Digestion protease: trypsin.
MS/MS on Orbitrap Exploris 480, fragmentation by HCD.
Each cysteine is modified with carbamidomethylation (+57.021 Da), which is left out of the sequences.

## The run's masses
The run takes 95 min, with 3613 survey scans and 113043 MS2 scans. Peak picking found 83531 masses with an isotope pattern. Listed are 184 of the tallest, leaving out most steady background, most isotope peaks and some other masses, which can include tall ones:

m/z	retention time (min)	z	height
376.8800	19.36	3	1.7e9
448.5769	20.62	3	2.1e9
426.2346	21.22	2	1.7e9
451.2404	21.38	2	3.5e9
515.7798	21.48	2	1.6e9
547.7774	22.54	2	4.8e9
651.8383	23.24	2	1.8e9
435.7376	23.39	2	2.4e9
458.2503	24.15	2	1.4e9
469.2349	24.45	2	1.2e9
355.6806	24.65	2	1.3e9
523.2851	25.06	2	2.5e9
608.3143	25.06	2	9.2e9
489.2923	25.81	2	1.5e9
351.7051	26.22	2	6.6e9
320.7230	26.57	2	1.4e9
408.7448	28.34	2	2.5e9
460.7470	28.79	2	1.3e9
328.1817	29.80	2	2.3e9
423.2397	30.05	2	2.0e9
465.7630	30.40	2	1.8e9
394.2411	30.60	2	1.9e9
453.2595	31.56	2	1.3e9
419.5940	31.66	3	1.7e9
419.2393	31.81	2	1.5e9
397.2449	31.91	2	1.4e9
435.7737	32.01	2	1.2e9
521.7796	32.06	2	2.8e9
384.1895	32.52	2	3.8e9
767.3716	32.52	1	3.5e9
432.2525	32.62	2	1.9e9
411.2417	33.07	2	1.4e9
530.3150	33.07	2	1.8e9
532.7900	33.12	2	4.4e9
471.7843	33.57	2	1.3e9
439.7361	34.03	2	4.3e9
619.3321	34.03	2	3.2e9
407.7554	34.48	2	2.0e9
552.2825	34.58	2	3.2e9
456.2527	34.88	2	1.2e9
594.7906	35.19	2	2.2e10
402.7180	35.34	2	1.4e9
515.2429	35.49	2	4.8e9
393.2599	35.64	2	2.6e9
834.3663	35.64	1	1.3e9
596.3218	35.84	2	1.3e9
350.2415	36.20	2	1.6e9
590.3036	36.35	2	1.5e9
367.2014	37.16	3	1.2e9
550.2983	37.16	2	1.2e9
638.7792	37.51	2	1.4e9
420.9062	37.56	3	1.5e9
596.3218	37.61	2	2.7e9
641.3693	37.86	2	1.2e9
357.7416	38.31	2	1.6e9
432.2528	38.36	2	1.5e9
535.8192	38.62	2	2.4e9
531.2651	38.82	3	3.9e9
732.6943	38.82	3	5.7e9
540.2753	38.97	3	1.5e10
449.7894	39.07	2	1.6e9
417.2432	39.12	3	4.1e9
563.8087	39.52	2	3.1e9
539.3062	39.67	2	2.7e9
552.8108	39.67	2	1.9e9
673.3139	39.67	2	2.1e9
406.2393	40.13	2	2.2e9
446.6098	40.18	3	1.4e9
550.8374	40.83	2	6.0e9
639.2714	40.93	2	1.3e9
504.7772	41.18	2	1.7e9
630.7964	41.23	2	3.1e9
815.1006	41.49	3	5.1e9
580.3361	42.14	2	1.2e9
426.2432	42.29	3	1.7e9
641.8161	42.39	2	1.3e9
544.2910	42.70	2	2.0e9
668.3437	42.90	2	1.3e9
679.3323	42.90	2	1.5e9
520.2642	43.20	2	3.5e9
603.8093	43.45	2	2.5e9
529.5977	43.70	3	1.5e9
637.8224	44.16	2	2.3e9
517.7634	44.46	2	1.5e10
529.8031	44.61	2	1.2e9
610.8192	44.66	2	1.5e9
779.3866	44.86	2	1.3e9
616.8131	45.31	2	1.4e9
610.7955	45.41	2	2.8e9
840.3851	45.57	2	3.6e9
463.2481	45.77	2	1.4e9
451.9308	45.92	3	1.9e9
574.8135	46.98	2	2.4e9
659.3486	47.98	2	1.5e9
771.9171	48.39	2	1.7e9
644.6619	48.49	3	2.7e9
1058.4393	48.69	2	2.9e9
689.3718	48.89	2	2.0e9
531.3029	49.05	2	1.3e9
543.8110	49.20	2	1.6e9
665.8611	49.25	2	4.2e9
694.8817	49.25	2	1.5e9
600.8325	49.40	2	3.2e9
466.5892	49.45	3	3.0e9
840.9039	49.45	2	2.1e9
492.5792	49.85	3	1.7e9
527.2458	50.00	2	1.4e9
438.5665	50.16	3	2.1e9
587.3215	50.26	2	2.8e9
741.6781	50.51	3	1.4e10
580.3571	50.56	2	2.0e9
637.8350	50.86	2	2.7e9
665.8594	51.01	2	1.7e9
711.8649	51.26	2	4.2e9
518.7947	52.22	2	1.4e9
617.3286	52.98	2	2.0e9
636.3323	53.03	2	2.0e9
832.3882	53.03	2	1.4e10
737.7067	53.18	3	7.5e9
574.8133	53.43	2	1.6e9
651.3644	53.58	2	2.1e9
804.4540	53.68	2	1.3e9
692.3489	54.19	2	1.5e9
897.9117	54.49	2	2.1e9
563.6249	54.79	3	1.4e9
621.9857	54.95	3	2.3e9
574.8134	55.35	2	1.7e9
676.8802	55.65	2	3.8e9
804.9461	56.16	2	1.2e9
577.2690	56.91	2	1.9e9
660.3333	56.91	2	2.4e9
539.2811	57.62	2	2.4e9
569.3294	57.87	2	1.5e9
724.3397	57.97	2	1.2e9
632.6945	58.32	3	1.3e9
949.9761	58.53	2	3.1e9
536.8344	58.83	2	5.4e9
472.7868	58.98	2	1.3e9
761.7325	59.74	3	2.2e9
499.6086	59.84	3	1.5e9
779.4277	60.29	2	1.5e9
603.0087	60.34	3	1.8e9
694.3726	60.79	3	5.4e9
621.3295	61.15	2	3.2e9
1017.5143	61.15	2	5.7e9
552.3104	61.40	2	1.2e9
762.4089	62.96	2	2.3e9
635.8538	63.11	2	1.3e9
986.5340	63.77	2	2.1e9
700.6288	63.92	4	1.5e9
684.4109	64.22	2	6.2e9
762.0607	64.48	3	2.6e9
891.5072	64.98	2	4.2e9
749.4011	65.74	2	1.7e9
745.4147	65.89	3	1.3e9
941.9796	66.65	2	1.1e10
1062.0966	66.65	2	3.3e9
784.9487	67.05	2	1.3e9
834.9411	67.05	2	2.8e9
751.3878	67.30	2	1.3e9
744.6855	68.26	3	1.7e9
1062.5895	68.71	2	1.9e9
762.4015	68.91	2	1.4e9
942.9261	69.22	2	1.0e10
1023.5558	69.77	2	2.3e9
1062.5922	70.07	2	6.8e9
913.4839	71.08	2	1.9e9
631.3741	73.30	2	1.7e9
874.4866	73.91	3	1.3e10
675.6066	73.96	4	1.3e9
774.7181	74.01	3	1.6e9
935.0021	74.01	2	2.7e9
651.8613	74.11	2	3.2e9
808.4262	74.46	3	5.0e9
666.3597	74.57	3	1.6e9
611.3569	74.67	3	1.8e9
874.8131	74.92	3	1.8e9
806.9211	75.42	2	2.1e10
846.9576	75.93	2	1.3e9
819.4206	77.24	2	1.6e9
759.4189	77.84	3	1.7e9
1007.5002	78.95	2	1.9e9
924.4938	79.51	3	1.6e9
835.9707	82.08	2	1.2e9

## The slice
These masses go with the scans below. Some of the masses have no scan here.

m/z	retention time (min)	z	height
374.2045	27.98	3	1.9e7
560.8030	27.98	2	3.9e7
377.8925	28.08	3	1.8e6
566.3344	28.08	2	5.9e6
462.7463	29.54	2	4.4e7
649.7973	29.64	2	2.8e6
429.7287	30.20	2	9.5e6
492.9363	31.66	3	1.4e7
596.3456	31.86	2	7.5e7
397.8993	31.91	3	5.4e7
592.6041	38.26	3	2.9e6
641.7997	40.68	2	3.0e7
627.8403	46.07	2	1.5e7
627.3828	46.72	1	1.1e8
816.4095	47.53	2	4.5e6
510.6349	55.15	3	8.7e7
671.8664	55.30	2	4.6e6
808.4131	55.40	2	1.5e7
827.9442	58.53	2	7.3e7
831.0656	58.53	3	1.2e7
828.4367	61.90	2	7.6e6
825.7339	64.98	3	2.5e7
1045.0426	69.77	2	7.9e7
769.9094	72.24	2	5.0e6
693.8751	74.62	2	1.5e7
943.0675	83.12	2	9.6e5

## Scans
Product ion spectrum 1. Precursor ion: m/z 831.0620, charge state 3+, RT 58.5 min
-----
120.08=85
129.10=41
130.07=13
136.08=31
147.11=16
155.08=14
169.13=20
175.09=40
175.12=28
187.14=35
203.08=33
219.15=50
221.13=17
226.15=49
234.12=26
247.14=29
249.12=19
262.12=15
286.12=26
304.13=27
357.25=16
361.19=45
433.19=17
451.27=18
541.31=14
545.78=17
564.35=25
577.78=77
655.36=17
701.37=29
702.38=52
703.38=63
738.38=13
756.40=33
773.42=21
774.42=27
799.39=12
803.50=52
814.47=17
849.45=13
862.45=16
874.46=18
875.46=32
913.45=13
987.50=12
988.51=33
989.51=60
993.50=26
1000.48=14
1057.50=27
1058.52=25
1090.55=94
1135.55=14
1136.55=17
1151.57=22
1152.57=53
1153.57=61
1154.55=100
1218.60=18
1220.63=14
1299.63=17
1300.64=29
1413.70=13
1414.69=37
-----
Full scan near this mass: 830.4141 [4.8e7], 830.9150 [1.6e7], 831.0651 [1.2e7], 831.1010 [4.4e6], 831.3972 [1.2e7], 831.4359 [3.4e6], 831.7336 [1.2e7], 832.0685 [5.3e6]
Best match: MATFMPKPFANTPGSS[+27.9949]M[+15.9949]DIYLK
Estimated confidence: long shot
Labelled peaks: 120.08 (imm F), 129.10 (y1-H2O+), 136.08 (imm Y), 147.11 (y1+), 175.09 (a2+), 203.08 (b2+), 286.12 (b3-H2O+), 304.13 (b3+), 433.19 (b4-H2O+), 541.31 (PKPFA internal), 545.78 (y10-CH4SO++), 577.78 (y10++), 655.36 (PKPFAN internal), 913.45 (y7+), 993.50 (y9-CH4SO+), 1000.48 (y8+), 1057.50 (y9+), 1090.55 (y10-CH4SO+), 1136.55 (y10-H2O+), 1154.55 (y10+), 1218.60 (b11-H2O+)

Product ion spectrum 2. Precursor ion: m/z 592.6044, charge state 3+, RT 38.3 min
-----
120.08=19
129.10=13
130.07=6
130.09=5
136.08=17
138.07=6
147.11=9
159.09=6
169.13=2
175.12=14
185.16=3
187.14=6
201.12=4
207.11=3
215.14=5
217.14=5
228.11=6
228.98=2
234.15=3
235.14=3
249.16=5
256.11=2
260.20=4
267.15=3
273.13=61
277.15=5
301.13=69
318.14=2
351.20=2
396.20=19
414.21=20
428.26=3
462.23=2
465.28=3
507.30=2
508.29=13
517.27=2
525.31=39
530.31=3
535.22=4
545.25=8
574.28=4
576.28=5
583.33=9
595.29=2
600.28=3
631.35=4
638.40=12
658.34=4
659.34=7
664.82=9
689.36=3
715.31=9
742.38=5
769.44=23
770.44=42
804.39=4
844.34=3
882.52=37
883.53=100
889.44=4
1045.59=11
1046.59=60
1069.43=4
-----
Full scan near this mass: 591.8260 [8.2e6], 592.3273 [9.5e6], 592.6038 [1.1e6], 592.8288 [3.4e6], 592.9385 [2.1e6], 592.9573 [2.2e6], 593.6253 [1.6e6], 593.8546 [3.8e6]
Best match: REQWDEQDINWEK
Estimated confidence: very likely
Labelled peaks: 129.10 (y1-H2O+), 130.09 (y1-NH3+), 147.11 (y1+), 159.09 (imm W), 396.20 (b3-H2O+), 414.21 (b3+), 462.23 (y3+), 535.22 (b8-H2O++), 576.28 (y4+), 689.36 (y5+), 715.31 (b5+), 804.39 (y6+), 1069.43 (b8-H2O+)

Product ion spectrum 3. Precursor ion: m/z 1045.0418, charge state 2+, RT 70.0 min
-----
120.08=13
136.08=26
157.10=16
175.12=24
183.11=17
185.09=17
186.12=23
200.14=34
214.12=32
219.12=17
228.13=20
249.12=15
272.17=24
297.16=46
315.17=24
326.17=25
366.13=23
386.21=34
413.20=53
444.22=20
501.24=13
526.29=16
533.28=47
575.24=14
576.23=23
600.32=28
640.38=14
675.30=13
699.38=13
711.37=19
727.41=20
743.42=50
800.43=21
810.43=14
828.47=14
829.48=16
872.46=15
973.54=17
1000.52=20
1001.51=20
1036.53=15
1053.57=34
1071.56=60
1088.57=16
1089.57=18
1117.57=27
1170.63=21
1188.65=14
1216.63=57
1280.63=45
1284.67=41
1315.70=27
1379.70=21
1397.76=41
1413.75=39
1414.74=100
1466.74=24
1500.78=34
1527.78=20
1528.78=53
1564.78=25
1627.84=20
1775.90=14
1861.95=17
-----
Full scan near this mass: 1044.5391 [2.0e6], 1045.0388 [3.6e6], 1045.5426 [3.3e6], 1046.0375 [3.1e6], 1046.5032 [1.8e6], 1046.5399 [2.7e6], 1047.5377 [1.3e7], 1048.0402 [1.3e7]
Best match: QVSYDVINVAQEPLPFNR
Estimated confidence: near certain
Labelled peaks: 120.08 (imm F), 136.08 (imm Y), 175.12 (y1+), 200.14 (a2+), 228.13 (b2+), 297.16 (b3-H2O+), 315.17 (b3+), 366.13 (SYD internal), 533.28 (y4+), 575.24 (b5-H2O+), 576.23 (b5-NH3+), 675.30 (b6-NH3+), 699.38 (y12++), 743.42 (y6+), 872.46 (y7+), 1000.52 (y8+), 1036.53 (precursor-NH3++), 1071.56 (y9+), 1170.63 (y10+), 1284.67 (y11+), 1397.76 (y12+), 1861.95 (y16+)
Likely co-fragmented peptide: NVTFVNPEVDFVSPGTLPR (2+), giving 214.12 (b2+), 272.17 (y2+), 640.38 (y6+), 727.41 (y7+), 1088.57 (y10+), 1527.78 (y14+)

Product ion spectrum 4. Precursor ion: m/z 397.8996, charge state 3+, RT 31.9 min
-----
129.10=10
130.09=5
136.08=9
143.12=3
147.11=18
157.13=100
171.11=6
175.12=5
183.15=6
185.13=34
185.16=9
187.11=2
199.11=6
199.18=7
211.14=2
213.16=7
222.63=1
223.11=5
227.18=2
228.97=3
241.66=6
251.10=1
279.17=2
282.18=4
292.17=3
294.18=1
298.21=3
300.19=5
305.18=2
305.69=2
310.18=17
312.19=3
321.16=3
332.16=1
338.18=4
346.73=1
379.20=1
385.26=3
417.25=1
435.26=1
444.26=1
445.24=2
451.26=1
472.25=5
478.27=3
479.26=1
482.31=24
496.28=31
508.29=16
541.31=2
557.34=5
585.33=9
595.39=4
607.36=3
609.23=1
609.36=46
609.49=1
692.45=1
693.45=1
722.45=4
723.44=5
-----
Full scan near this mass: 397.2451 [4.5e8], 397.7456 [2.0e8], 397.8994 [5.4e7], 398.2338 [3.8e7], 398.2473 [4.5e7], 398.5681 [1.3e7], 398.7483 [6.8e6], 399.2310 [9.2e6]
Best match: VRDTLVGIYR
Estimated confidence: very likely
Labelled peaks: 136.08 (imm Y), 175.12 (y1+), 321.16 (y2-NH3+), 338.18 (y2+), 444.26 (a4+), 451.26 (y3+), 472.25 (b4+), 508.29 (y4+), 557.34 (a5+), 585.33 (b5+), 607.36 (y5+)

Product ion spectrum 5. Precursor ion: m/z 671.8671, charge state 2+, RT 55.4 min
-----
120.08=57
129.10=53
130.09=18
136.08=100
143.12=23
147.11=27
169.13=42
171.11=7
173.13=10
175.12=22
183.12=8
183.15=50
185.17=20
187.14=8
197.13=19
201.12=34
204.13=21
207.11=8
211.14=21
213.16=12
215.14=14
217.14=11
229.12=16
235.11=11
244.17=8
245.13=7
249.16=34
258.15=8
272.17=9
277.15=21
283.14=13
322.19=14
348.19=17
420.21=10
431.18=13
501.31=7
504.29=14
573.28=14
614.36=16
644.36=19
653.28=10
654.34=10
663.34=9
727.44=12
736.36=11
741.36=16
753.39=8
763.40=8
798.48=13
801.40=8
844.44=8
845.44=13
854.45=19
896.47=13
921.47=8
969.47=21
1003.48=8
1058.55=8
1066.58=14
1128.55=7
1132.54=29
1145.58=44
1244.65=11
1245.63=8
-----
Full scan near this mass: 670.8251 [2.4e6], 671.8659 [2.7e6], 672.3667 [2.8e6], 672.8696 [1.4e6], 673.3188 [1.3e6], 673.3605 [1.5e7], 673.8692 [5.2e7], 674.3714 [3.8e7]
Best match: IYAVSYIITDGK
Estimated confidence: near certain
Labelled peaks: 129.10 (y1-H2O+), 130.09 (y1-NH3+), 136.08 (imm Y), 147.11 (y1+), 204.13 (y2+), 249.16 (a2+), 258.15 (AVS internal), 277.15 (b2+), 348.19 (b3+), 420.21 (y4+), 896.47 (y8+), 1066.58 (y10+)

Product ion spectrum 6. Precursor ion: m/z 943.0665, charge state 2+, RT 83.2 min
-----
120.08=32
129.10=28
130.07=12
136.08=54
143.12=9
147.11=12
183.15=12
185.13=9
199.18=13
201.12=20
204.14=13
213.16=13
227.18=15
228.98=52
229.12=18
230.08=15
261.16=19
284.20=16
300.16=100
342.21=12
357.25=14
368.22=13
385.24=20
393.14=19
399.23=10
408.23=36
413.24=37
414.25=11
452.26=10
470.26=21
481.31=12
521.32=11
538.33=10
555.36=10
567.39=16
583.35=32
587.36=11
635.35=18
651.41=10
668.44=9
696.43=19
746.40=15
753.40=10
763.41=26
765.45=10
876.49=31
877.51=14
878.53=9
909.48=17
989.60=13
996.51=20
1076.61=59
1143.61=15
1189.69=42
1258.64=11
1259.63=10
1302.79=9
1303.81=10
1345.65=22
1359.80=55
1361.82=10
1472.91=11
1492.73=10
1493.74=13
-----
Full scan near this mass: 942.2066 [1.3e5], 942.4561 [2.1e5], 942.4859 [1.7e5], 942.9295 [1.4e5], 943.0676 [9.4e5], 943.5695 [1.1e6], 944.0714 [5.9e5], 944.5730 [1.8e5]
Best match: IADLLGLLSILQNIFGGK
Estimated confidence: very likely
Labelled peaks: 120.08 (imm F), 129.10 (y1-H2O+), 147.11 (y1+), 185.13 (b2+), 199.18 (LL-CO internal), 201.12 (LS internal), 204.14 (y2+), 227.18 (LL internal), 229.12 (DL internal), 261.16 (y3+), 284.20 (LLG internal), 300.16 (b3+), 385.24 (a4+), 399.23 (DLLG internal), 408.23 (y4+), 413.24 (b4+), 521.32 (y5+), 583.35 (b6+), 635.35 (y6+), 668.44 (a7+), 696.43 (b7+), 763.41 (y7+), 876.49 (y8+), 877.51 (y17-H2O++), 878.53 (b9-H2O+), 1076.61 (y10+), 1189.69 (y11+), 1302.79 (y12+), 1359.80 (y13+), 1472.91 (y14+)

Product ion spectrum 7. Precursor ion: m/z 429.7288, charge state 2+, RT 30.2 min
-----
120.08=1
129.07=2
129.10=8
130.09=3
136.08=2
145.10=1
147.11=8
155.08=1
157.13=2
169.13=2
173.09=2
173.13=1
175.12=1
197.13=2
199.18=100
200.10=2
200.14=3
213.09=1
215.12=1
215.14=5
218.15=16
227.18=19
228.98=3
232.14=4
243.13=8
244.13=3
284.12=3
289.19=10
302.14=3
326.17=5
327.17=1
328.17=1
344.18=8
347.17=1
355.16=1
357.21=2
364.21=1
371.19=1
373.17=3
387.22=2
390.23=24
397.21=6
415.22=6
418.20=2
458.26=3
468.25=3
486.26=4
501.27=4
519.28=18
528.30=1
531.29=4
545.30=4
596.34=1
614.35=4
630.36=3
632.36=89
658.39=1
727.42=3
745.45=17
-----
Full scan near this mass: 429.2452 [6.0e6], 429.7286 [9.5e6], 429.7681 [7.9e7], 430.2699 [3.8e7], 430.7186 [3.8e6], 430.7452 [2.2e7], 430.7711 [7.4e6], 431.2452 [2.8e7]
Best match: MPVLADGR
Estimated confidence: very likely
Labelled peaks: 175.12 (y1+), 215.12 (y2-NH3+), 232.14 (y2+), 328.17 (b3+), 347.17 (y3+), 364.21 (y7++), 418.20 (y4+), 531.29 (y5+), 630.36 (y6+), 727.42 (y7+)

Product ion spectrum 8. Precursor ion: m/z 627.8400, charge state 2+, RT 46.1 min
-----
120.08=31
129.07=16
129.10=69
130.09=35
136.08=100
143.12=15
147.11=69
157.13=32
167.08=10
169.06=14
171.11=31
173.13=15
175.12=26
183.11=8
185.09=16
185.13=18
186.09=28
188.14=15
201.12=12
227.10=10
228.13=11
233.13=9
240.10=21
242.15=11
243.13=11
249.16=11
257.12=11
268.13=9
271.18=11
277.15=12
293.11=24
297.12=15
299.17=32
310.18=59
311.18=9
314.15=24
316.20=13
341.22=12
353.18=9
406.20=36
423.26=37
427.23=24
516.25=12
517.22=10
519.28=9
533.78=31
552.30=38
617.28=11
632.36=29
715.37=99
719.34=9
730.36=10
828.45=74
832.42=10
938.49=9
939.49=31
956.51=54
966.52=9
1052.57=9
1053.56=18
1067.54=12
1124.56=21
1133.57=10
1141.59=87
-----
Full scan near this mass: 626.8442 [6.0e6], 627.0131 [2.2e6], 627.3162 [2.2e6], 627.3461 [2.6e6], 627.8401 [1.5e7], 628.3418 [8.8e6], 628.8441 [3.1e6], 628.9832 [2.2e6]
Best match: IGQQIYELYK
Estimated confidence: near certain
Labelled peaks: 129.10 (y1-H2O+), 130.09 (y1-NH3+), 136.08 (imm Y), 143.12 (a2+), 147.11 (y1+), 171.11 (b2+), 186.09 (GQ internal), 242.15 (QI internal), 243.13 (EL internal), 249.16 (IY-CO internal), 257.12 (QQ internal), 271.18 (a3+), 277.15 (IY internal), 293.11 (YE internal), 299.17 (b3+), 310.18 (y2+), 314.15 (GQQ internal), 406.20 (IYE internal), 423.26 (y3+), 427.23 (b4+), 519.28 (IYEL internal), 533.78 (y8-H2O++), 552.30 (y4+), 715.37 (y5+), 828.45 (y6+), 832.42 (b7+), 938.49 (y7-H2O+), 939.49 (y7-NH3+), 956.51 (y7+), 1067.54 (y8-NH3+), 1124.56 (y9-NH3+), 1141.59 (y9+)

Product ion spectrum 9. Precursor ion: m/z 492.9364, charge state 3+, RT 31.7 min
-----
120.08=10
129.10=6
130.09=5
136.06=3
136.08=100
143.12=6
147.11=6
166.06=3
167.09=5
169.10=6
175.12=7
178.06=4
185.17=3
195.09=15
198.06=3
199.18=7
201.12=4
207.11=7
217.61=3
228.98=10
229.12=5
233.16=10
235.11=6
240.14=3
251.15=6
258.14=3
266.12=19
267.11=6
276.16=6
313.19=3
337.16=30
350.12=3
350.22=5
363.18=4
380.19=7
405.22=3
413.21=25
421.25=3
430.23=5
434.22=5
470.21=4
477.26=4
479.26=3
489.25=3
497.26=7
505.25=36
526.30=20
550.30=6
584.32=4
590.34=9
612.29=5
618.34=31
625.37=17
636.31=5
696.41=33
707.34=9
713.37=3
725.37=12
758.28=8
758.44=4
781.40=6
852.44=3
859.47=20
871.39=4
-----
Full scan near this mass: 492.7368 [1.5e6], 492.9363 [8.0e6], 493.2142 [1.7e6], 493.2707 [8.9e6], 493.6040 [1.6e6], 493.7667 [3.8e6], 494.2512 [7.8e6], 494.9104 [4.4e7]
Best match: GHAAPALYAVLHEK
Estimated confidence: near certain
Labelled peaks: 129.10 (y1-H2O+), 130.09 (y1-NH3+), 136.08 (imm Y), 147.11 (y1+), 167.09 (a2+), 169.10 (AP internal), 195.09 (b2+), 207.11 (y3++), 217.61 (b5++), 235.11 (YA internal), 240.14 (AAP internal), 251.15 (LH internal), 258.14 (y2-H2O+), 266.12 (b3+), 267.11 (HE internal), 276.16 (y2+), 313.19 (y5++), 337.16 (b4+), 350.22 (VLH internal), 380.19 (LHE internal), 413.21 (y3+), 421.25 (AVLH internal), 430.23 (y7++), 434.22 (b5+), 477.26 (a6+), 505.25 (b6+), 526.30 (y4+), 618.34 (b7+), 625.37 (y5+), 696.41 (y6+), 781.40 (b8+), 852.44 (b9+), 859.47 (y7+)

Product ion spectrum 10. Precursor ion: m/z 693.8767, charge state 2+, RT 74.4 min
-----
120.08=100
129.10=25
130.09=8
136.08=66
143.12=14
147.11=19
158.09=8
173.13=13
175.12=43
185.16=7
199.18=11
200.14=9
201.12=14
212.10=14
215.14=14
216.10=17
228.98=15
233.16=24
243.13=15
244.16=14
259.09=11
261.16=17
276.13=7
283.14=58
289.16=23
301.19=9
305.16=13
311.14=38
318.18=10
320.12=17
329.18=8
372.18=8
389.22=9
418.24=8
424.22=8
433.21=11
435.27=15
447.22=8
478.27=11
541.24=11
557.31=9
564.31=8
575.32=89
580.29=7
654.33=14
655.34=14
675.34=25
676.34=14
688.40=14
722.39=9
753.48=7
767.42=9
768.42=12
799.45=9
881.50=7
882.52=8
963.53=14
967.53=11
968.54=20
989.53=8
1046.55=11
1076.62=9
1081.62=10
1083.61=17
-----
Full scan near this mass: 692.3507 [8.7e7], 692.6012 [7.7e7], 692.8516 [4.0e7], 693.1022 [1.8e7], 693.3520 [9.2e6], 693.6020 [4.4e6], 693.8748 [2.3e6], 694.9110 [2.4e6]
Best match: FYLFQLPPSFK
Estimated confidence: near certain
Labelled peaks: 120.08 (imm F), 129.10 (y1-H2O+), 130.09 (y1-NH3+), 136.08 (imm Y), 147.11 (y1+), 233.16 (LF-CO internal), 261.16 (LF internal), 276.13 (FQ internal), 283.14 (a2+), 311.14 (b2+), 389.22 (LFQ internal), 478.27 (y4+), 557.31 (y5-H2O+), 575.32 (y5+), 688.40 (y6+), 963.53 (y8+), 1076.62 (y9+)

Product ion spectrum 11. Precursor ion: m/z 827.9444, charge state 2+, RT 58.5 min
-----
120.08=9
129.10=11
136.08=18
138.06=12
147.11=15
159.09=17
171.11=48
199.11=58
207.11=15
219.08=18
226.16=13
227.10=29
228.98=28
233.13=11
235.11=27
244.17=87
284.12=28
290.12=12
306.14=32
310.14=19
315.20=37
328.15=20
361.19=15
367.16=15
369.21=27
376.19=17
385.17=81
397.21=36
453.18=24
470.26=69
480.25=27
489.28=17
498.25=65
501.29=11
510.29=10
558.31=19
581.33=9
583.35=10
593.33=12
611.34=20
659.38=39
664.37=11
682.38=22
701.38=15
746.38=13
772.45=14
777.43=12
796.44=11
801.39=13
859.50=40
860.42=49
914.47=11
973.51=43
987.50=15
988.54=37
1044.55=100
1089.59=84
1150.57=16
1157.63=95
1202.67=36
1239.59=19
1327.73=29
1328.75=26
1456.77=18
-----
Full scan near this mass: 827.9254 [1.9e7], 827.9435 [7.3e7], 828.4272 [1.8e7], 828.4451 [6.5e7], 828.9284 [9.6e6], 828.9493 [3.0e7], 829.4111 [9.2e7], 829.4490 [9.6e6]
Best match: TPEGIIAINSTGWAPK
Estimated confidence: near certain
Labelled peaks: 129.10 (y1-H2O+), 147.11 (y1+), 159.09 (imm W), 171.11 (a2+), 199.11 (b2+), 226.16 (y2-H2O+), 227.10 (PE internal), 244.17 (y2+), 284.12 (PEG internal), 310.14 (b3-H2O+), 315.20 (y3+), 328.15 (b3+), 367.16 (b4-H2O+), 385.17 (b4+), 397.21 (PEGI internal), 470.26 (a5+), 480.25 (b5-H2O+), 498.25 (b5+), 501.29 (y4+), 510.29 (PEGII internal), 558.31 (y5+), 581.33 (PEGIIA internal), 583.35 (a6+), 593.33 (b6-H2O+), 611.34 (b6+), 664.37 (y13++), 682.38 (b7+), 746.38 (y7+), 777.43 (y15++), 860.42 (y8+), 973.51 (y9+), 1044.55 (y10+), 1157.63 (y11+), 1327.73 (y13+), 1456.77 (y14+)

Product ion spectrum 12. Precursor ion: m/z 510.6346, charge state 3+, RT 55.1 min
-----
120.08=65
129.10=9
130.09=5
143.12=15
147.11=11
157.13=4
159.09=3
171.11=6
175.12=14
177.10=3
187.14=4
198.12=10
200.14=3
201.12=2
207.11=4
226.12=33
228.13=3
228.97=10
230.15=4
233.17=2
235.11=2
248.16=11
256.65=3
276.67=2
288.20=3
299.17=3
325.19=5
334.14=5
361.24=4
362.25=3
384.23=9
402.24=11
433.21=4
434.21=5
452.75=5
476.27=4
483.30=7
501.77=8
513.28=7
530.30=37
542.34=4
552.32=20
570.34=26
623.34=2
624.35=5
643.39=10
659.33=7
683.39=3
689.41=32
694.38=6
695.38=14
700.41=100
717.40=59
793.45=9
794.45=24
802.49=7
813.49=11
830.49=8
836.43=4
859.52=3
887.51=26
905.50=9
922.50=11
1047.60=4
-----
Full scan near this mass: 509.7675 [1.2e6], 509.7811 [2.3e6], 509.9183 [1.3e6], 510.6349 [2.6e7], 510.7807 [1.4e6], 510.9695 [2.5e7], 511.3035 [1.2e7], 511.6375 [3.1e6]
Best match: RNLVSFLGIQNIR
Estimated confidence: near certain
Labelled peaks: 120.08 (imm F), 143.12 (LG-CO internal), 171.11 (LG internal), 175.12 (y1+), 200.14 (NL-CO internal), 228.13 (NL internal), 276.67 (b5-H2O++), 288.20 (y2+), 299.17 (GIQ internal), 384.23 (b3+), 402.24 (y3+), 483.30 (b4+), 513.28 (y4-NH3+), 530.30 (y4+), 542.34 (a5+), 552.32 (b5-H2O+), 570.34 (b5+), 643.39 (y5+), 683.39 (y6-NH3+), 689.41 (a6+), 700.41 (y6+), 717.40 (b6+), 802.49 (a7+), 813.49 (y7+), 830.49 (b7+), 859.52 (a8+), 887.51 (b8+), 1047.60 (y9+)

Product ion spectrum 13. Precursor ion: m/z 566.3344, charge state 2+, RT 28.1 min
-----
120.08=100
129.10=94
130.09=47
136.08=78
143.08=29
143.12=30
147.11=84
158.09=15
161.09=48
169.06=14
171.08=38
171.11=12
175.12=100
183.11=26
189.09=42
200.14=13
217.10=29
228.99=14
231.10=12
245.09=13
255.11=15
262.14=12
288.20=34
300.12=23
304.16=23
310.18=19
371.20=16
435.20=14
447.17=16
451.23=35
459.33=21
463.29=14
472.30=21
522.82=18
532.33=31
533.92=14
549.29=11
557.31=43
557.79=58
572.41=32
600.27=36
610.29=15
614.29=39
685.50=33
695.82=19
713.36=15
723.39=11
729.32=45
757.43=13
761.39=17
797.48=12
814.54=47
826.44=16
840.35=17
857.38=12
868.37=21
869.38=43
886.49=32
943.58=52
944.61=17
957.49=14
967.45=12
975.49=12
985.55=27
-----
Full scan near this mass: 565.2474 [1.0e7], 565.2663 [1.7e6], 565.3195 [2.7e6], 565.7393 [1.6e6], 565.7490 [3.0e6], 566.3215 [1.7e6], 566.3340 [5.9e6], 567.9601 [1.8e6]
Best match: STEELIK[+14.0157]AVK
Estimated confidence: very likely
Labelled peaks: 129.10 (y1-H2O+), 130.09 (y1-NH3+), 147.11 (y1+), 161.09 (a2+), 171.08 (b2-H2O+), 189.09 (b2+), 300.12 (b3-H2O+), 447.17 (b4+), 459.33 (y4+), 463.29 (y8-H2O++), 472.30 (y8++), 522.82 (y9++), 572.41 (y5+), 685.50 (y6+), 814.54 (y7+), 886.49 (b8+), 943.58 (y8+)

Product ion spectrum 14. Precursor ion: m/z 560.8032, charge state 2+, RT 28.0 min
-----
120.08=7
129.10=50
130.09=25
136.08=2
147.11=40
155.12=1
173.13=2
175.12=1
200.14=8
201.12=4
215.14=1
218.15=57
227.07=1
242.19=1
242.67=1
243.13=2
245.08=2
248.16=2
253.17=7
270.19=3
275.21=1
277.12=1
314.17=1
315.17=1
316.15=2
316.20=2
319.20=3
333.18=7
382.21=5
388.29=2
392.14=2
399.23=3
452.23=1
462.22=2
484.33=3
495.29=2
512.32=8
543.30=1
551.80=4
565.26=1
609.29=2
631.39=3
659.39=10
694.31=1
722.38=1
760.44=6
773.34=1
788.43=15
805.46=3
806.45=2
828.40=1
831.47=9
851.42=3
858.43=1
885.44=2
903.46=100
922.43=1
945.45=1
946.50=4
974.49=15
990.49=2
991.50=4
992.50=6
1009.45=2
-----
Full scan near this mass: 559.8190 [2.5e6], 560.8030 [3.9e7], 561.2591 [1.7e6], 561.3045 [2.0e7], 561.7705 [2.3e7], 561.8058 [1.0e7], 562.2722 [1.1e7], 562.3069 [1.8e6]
Best match: LREIFEDAK
Estimated confidence: near certain
Labelled peaks: 120.08 (imm F), 129.10 (y1-H2O+), 130.09 (y1-NH3+), 147.11 (y1+), 200.14 (y2-H2O+), 201.12 (y2-NH3+), 215.14 (EI-CO internal), 218.15 (y2+), 227.07 (ED-H2O internal), 243.13 (EI internal), 245.08 (ED internal), 253.17 (b2-NH3+), 270.19 (b2+), 277.12 (FE internal), 315.17 (y3-H2O+), 316.15 (y3-NH3+), 333.18 (y3+), 382.21 (b3-NH3+), 392.14 (FED internal), 399.23 (b3+), 452.23 (b7++), 462.22 (y4+), 484.33 (a4+), 495.29 (b4-NH3+), 512.32 (b4+), 551.80 (precursor-H2O++), 609.29 (y5+), 631.39 (a5+), 659.39 (b5+), 722.38 (y6+), 760.44 (a6+), 788.43 (b6+), 851.42 (y7+), 885.44 (b7-H2O+), 903.46 (b7+), 946.50 (a8+), 974.49 (b8+), 990.49 (y8-NH3+)

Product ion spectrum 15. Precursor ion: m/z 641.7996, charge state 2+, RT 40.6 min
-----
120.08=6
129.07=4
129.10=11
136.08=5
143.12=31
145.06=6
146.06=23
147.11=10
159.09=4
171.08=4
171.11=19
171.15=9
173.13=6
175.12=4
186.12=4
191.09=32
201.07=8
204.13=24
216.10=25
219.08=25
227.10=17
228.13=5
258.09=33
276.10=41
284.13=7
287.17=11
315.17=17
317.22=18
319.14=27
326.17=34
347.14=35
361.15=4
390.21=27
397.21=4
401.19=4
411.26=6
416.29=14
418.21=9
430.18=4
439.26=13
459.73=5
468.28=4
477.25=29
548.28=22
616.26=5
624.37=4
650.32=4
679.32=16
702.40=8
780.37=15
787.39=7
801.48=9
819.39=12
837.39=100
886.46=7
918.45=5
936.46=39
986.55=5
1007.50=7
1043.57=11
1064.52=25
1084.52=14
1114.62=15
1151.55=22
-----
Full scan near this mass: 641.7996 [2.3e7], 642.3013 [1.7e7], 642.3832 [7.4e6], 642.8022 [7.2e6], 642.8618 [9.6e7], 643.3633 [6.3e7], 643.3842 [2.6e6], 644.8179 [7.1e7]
Best match: MSGAVGTMASWGK
Estimated confidence: near certain
Labelled peaks: 129.07 (GA internal), 129.10 (y1-H2O+), 143.12 (AV-CO internal), 145.06 (SG internal), 147.11 (y1+), 159.09 (imm W), 171.11 (AV internal), 186.12 (y2-H2O+), 191.09 (a2+), 201.07 (b2-H2O+), 204.13 (y2+), 216.10 (SGA internal), 219.08 (b2+), 228.13 (GAV internal), 258.09 (b3-H2O+), 276.10 (b3+), 315.17 (SGAV internal), 319.14 (a4+), 347.14 (b4+), 361.15 (GTMA internal), 390.21 (y3+), 459.73 (y9-H2O++), 477.25 (y4+), 548.28 (y5+), 679.32 (y6+), 780.37 (y7+), 819.39 (y8-H2O+), 837.39 (y8+), 918.45 (y9-H2O+), 936.46 (y9+), 1007.50 (y10+), 1064.52 (y11+), 1151.55 (y12+)

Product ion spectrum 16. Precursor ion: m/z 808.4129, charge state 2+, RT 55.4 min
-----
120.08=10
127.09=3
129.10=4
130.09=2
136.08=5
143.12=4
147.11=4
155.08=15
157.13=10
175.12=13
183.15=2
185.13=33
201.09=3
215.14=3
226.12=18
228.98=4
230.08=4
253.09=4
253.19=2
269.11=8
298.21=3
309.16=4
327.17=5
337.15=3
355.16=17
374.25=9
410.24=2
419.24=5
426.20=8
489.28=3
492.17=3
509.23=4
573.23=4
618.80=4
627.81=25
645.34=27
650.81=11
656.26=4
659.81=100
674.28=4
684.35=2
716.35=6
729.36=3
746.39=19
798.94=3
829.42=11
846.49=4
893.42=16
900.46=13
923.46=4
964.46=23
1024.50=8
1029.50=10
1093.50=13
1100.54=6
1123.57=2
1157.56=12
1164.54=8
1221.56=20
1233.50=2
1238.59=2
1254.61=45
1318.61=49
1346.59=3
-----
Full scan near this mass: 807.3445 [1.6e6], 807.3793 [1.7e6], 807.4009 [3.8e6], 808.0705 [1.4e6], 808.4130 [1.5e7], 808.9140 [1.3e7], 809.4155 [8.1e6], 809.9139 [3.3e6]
Best match: LAIPGAESMTPEMLR
Estimated confidence: near certain
Labelled peaks: 127.09 (PG-CO internal), 155.08 (PG internal), 157.13 (a2+), 175.12 (y1+), 185.13 (b2+), 201.09 (AE internal), 226.12 (PGA internal), 298.21 (b3+), 355.16 (PGAE internal), 419.24 (y3+), 573.23 (PGAESM internal), 645.34 (y5+), 650.81 (y12-H2O++), 659.81 (y12++), 716.35 (y13++), 729.36 (y6-NH3+), 746.39 (y6+), 964.46 (y8+), 1093.50 (y9+), 1164.54 (y10+), 1221.56 (y11+), 1318.61 (y12+)

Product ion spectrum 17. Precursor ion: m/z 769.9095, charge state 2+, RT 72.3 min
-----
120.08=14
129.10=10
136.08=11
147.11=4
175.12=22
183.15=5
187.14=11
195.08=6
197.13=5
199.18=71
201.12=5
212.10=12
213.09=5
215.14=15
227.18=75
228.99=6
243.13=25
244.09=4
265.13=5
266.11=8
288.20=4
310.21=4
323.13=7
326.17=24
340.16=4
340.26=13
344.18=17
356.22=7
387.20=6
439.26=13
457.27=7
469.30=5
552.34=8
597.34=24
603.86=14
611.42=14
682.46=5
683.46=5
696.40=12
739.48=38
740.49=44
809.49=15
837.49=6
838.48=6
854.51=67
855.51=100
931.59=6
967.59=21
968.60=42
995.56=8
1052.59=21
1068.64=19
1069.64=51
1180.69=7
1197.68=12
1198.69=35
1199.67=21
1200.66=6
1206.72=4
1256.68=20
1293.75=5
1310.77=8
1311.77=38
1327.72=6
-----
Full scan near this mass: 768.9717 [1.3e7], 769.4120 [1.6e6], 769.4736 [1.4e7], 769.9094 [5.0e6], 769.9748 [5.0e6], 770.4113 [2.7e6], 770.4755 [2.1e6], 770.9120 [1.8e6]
Best match: NPAGFGWIVPLPDR
Estimated confidence: near certain
Labelled peaks: 120.08 (imm F), 175.12 (y1+), 195.08 (b2-NH3+), 212.10 (b2+), 265.13 (b3-H2O+), 266.11 (b3-NH3+), 323.13 (b4-NH3+), 340.16 (b4+), 387.20 (y3+), 597.34 (y5+), 696.40 (y6+), 809.49 (y7+), 995.56 (y8+), 1052.59 (y9+), 1256.68 (y11+), 1327.72 (y12+)

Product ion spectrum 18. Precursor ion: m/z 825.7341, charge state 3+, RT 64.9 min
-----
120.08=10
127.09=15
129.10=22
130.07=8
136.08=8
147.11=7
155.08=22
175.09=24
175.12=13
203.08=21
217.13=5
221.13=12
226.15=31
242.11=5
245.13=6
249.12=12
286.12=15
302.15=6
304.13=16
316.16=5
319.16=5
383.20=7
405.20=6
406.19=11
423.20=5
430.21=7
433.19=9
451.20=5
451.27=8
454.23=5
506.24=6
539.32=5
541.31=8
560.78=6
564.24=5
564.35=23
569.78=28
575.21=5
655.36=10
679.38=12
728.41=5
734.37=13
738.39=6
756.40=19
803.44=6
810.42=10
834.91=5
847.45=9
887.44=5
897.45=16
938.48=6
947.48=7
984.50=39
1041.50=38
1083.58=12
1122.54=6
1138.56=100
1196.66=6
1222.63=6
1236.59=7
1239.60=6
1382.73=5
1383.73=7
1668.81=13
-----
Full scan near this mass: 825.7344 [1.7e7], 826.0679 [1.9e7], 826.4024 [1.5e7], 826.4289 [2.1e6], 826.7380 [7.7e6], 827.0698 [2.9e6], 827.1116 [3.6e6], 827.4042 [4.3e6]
Best match: no confident match

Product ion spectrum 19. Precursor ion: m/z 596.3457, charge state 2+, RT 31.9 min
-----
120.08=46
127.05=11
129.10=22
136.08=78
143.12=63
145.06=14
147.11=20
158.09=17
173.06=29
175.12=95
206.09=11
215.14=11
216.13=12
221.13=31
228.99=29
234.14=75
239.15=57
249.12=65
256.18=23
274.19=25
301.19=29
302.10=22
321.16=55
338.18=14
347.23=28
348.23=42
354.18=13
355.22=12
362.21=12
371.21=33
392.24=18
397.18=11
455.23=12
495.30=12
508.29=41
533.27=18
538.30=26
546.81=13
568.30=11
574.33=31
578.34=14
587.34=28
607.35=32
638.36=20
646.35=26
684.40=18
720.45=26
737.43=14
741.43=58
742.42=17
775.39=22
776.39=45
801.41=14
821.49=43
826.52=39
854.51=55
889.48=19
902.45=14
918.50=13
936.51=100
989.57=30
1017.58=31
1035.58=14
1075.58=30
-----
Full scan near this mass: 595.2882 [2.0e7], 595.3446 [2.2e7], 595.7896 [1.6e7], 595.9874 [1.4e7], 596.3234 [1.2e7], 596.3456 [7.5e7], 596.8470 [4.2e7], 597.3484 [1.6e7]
Same neutral mass as scan 4, in a different charge state and at about the same time. Recurring here: scan 4's y1+, y2+, y4+ and y5+.
Best match: VRDTLVGIYR
Estimated confidence: near certain
Labelled peaks: 136.08 (imm Y), 158.09 (y1-NH3+), 175.12 (y1+), 215.14 (TL internal), 239.15 (b2-NH3+), 256.18 (b2+), 321.16 (y2-NH3+), 338.18 (y2+), 354.18 (b3-NH3+), 362.21 (b7-H2O++), 371.21 (b3+), 455.23 (b4-NH3+), 508.29 (y4+), 538.30 (y9-NH3++), 546.81 (y9++), 568.30 (b5-NH3+), 587.34 (precursor-H2O++), 607.35 (y5+), 684.40 (b6+), 720.45 (y6+), 741.43 (b7+), 821.49 (y7+), 826.52 (a8+), 854.51 (b8+), 918.50 (y8-H2O+), 936.51 (y8+), 1017.58 (b9+), 1075.58 (y9-NH3+)

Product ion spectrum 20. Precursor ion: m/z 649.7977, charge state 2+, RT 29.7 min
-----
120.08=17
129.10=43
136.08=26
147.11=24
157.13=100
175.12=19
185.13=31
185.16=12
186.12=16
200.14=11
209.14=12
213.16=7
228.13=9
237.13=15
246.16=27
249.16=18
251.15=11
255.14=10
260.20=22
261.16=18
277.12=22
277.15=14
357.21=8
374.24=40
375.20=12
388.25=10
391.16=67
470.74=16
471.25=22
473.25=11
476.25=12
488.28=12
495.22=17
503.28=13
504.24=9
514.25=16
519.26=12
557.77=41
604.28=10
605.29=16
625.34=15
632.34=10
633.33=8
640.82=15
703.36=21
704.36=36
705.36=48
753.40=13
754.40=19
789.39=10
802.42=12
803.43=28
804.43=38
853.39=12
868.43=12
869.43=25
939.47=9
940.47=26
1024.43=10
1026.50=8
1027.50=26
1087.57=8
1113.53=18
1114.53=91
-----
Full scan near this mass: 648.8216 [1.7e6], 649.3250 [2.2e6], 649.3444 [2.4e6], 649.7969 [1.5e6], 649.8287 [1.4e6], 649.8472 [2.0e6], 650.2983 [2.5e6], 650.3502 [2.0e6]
Best match: MSGAVGTM[+15.9949]ASWGK
Estimated confidence: very likely
Labelled peaks: 129.10 (y1-H2O+), 147.11 (y1+), 186.12 (y2-H2O+), 604.28 (b7+), 789.39 (y8-CH4SO+), 853.39 (y8+)

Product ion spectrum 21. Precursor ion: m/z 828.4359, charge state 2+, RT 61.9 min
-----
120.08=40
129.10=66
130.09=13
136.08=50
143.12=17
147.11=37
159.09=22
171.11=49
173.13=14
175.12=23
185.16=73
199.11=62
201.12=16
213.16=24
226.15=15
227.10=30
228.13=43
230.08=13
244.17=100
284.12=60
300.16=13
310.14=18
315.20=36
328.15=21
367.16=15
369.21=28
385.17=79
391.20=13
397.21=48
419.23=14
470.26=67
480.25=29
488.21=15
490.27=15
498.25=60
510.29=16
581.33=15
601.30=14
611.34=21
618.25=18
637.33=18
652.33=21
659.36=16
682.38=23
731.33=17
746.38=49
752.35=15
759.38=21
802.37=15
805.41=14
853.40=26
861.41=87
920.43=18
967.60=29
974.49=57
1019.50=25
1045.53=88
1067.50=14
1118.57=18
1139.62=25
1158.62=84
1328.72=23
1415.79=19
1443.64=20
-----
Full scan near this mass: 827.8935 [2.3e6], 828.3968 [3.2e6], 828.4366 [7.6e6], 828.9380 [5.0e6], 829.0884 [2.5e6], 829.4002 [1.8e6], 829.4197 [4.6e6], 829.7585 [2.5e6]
Compared with scan 11, the neutral mass is about 0.98 Da heavier. Shared peaks include scan 11's b4+, b5+, b6+, b7+, y1+, y2+, y3+ and y7+. Shifted by that mass: scan 11's y8+ to 861.41, y9+ to 974.49, y10+ to 1045.53, y11+ to 1158.62, y13+ to 1328.72.
Best match: TPEGIIAIN[+0.9840]STGWAPK
Estimated confidence: near certain
Labelled peaks: 129.10 (y1-H2O+), 130.09 (y1-NH3+), 147.11 (y1+), 159.09 (imm W), 171.11 (a2+), 199.11 (b2+), 226.15 (y2-H2O+), 227.10 (PE internal), 244.17 (y2+), 284.12 (PEG internal), 300.16 (a3+), 310.14 (b3-H2O+), 315.20 (y3+), 328.15 (b3+), 367.16 (b4-H2O+), 385.17 (b4+), 397.21 (PEGI internal), 470.26 (a5+), 480.25 (b5-H2O+), 498.25 (b5+), 510.29 (PEGII internal), 581.33 (PEGIIA internal), 611.34 (b6+), 659.36 (y6+), 682.38 (b7+), 746.38 (y7+), 861.41 (y8+), 974.49 (y9+), 1045.53 (y10+), 1158.62 (y11+), 1328.72 (y13+)

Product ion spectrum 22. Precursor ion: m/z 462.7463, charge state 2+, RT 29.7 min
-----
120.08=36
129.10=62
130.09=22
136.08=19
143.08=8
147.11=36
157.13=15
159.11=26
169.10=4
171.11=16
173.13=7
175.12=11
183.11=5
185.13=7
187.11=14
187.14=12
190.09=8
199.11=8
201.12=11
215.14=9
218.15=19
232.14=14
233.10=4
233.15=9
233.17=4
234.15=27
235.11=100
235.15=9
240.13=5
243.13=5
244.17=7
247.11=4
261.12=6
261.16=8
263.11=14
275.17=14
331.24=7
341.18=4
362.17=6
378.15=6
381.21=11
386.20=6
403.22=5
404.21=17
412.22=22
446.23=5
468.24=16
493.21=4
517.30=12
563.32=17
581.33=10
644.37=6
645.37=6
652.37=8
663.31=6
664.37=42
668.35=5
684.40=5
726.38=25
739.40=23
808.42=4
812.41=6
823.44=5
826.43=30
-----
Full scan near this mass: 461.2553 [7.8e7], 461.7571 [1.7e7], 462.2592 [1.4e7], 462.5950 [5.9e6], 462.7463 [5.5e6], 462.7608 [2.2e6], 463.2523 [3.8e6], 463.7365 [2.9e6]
Best match: TPYTMIAK
Estimated confidence: near certain
Labelled peaks: 129.10 (y1-H2O+), 130.09 (y1-NH3+), 136.08 (imm Y), 147.11 (y1+), 171.11 (a2+), 199.11 (b2+), 201.12 (y2-NH3+), 218.15 (y2+), 331.24 (y3+), 362.17 (b3+), 403.22 (y7-H2O++), 412.22 (y7++), 493.21 (PYTM internal), 563.32 (y5+), 726.38 (y6+), 823.44 (y7+)

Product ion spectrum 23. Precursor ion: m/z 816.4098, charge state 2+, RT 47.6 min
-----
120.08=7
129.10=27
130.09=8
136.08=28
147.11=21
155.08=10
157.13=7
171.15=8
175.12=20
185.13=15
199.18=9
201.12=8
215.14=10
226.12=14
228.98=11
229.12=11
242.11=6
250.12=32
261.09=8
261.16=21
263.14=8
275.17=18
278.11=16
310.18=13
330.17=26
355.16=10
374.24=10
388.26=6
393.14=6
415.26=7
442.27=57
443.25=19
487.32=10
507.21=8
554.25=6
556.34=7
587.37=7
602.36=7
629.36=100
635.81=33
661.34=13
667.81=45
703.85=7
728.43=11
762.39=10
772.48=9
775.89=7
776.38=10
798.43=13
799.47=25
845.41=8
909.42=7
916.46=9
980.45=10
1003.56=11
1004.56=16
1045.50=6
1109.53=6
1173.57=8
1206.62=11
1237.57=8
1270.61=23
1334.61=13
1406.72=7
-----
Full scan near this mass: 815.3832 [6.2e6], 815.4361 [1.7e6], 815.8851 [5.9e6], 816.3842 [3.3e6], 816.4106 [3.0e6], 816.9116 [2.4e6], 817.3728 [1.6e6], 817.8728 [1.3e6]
Compared with scan 16, the neutral mass is about 15.99 Da heavier. Shared peaks include that scan's b2+ and y1+. Moved by the same mass, divided by the ion's charge: that scan's y5+ to 661.34, y6+ to 762.39, y8+ to 980.45, y12+ to 1334.61, y12++ to 667.81.
Best match: LAIPGAESMTPEM[+15.9949]LR
Estimated confidence: very likely
Labelled peaks: 157.13 (a2+), 175.12 (y1+), 185.13 (b2+), 635.81 (y12-CH4SO++), 661.34 (y5+), 667.81 (y12++), 762.39 (y6+), 916.46 (y8-CH4SO+), 980.45 (y8+), 1045.50 (y9-CH4SO+), 1270.61 (y12-CH4SO+), 1334.61 (y12+)

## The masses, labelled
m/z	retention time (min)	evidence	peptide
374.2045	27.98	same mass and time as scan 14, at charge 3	LREIFEDAK
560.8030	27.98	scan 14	LREIFEDAK
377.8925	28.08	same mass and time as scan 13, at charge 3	STEELIK[+14.0157]AVK
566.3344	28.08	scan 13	STEELIK[+14.0157]AVK
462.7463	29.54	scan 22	TPYTMIAK
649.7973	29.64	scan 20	MSGAVGTM[+15.9949]ASWGK
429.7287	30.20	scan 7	MPVLADGR
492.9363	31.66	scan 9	GHAAPALYAVLHEK
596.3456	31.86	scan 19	VRDTLVGIYR
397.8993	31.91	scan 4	VRDTLVGIYR
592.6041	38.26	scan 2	REQWDEQDINWEK
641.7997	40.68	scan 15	MSGAVGTMASWGK
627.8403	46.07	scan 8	IGQQIYELYK
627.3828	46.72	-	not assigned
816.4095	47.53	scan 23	LAIPGAESMTPEM[+15.9949]LR
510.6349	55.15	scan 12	RNLVSFLGIQNIR
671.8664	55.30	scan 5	IYAVSYIITDGK
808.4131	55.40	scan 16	LAIPGAESMTPEMLR
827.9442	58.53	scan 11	TPEGIIAINSTGWAPK
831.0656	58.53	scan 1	MATFMPKPFANTPGSS[+27.9949]M[+15.9949]DIYLK (only a guess)
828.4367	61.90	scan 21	TPEGIIAIN[+0.9840]STGWAPK
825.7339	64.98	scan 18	not assigned
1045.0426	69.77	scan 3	QVSYDVINVAQEPLPFNR
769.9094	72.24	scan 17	NPAGFGWIVPLPDR
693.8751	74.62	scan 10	FYLFQLPPSFK
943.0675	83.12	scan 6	IADLLGLLSILQNIFGGK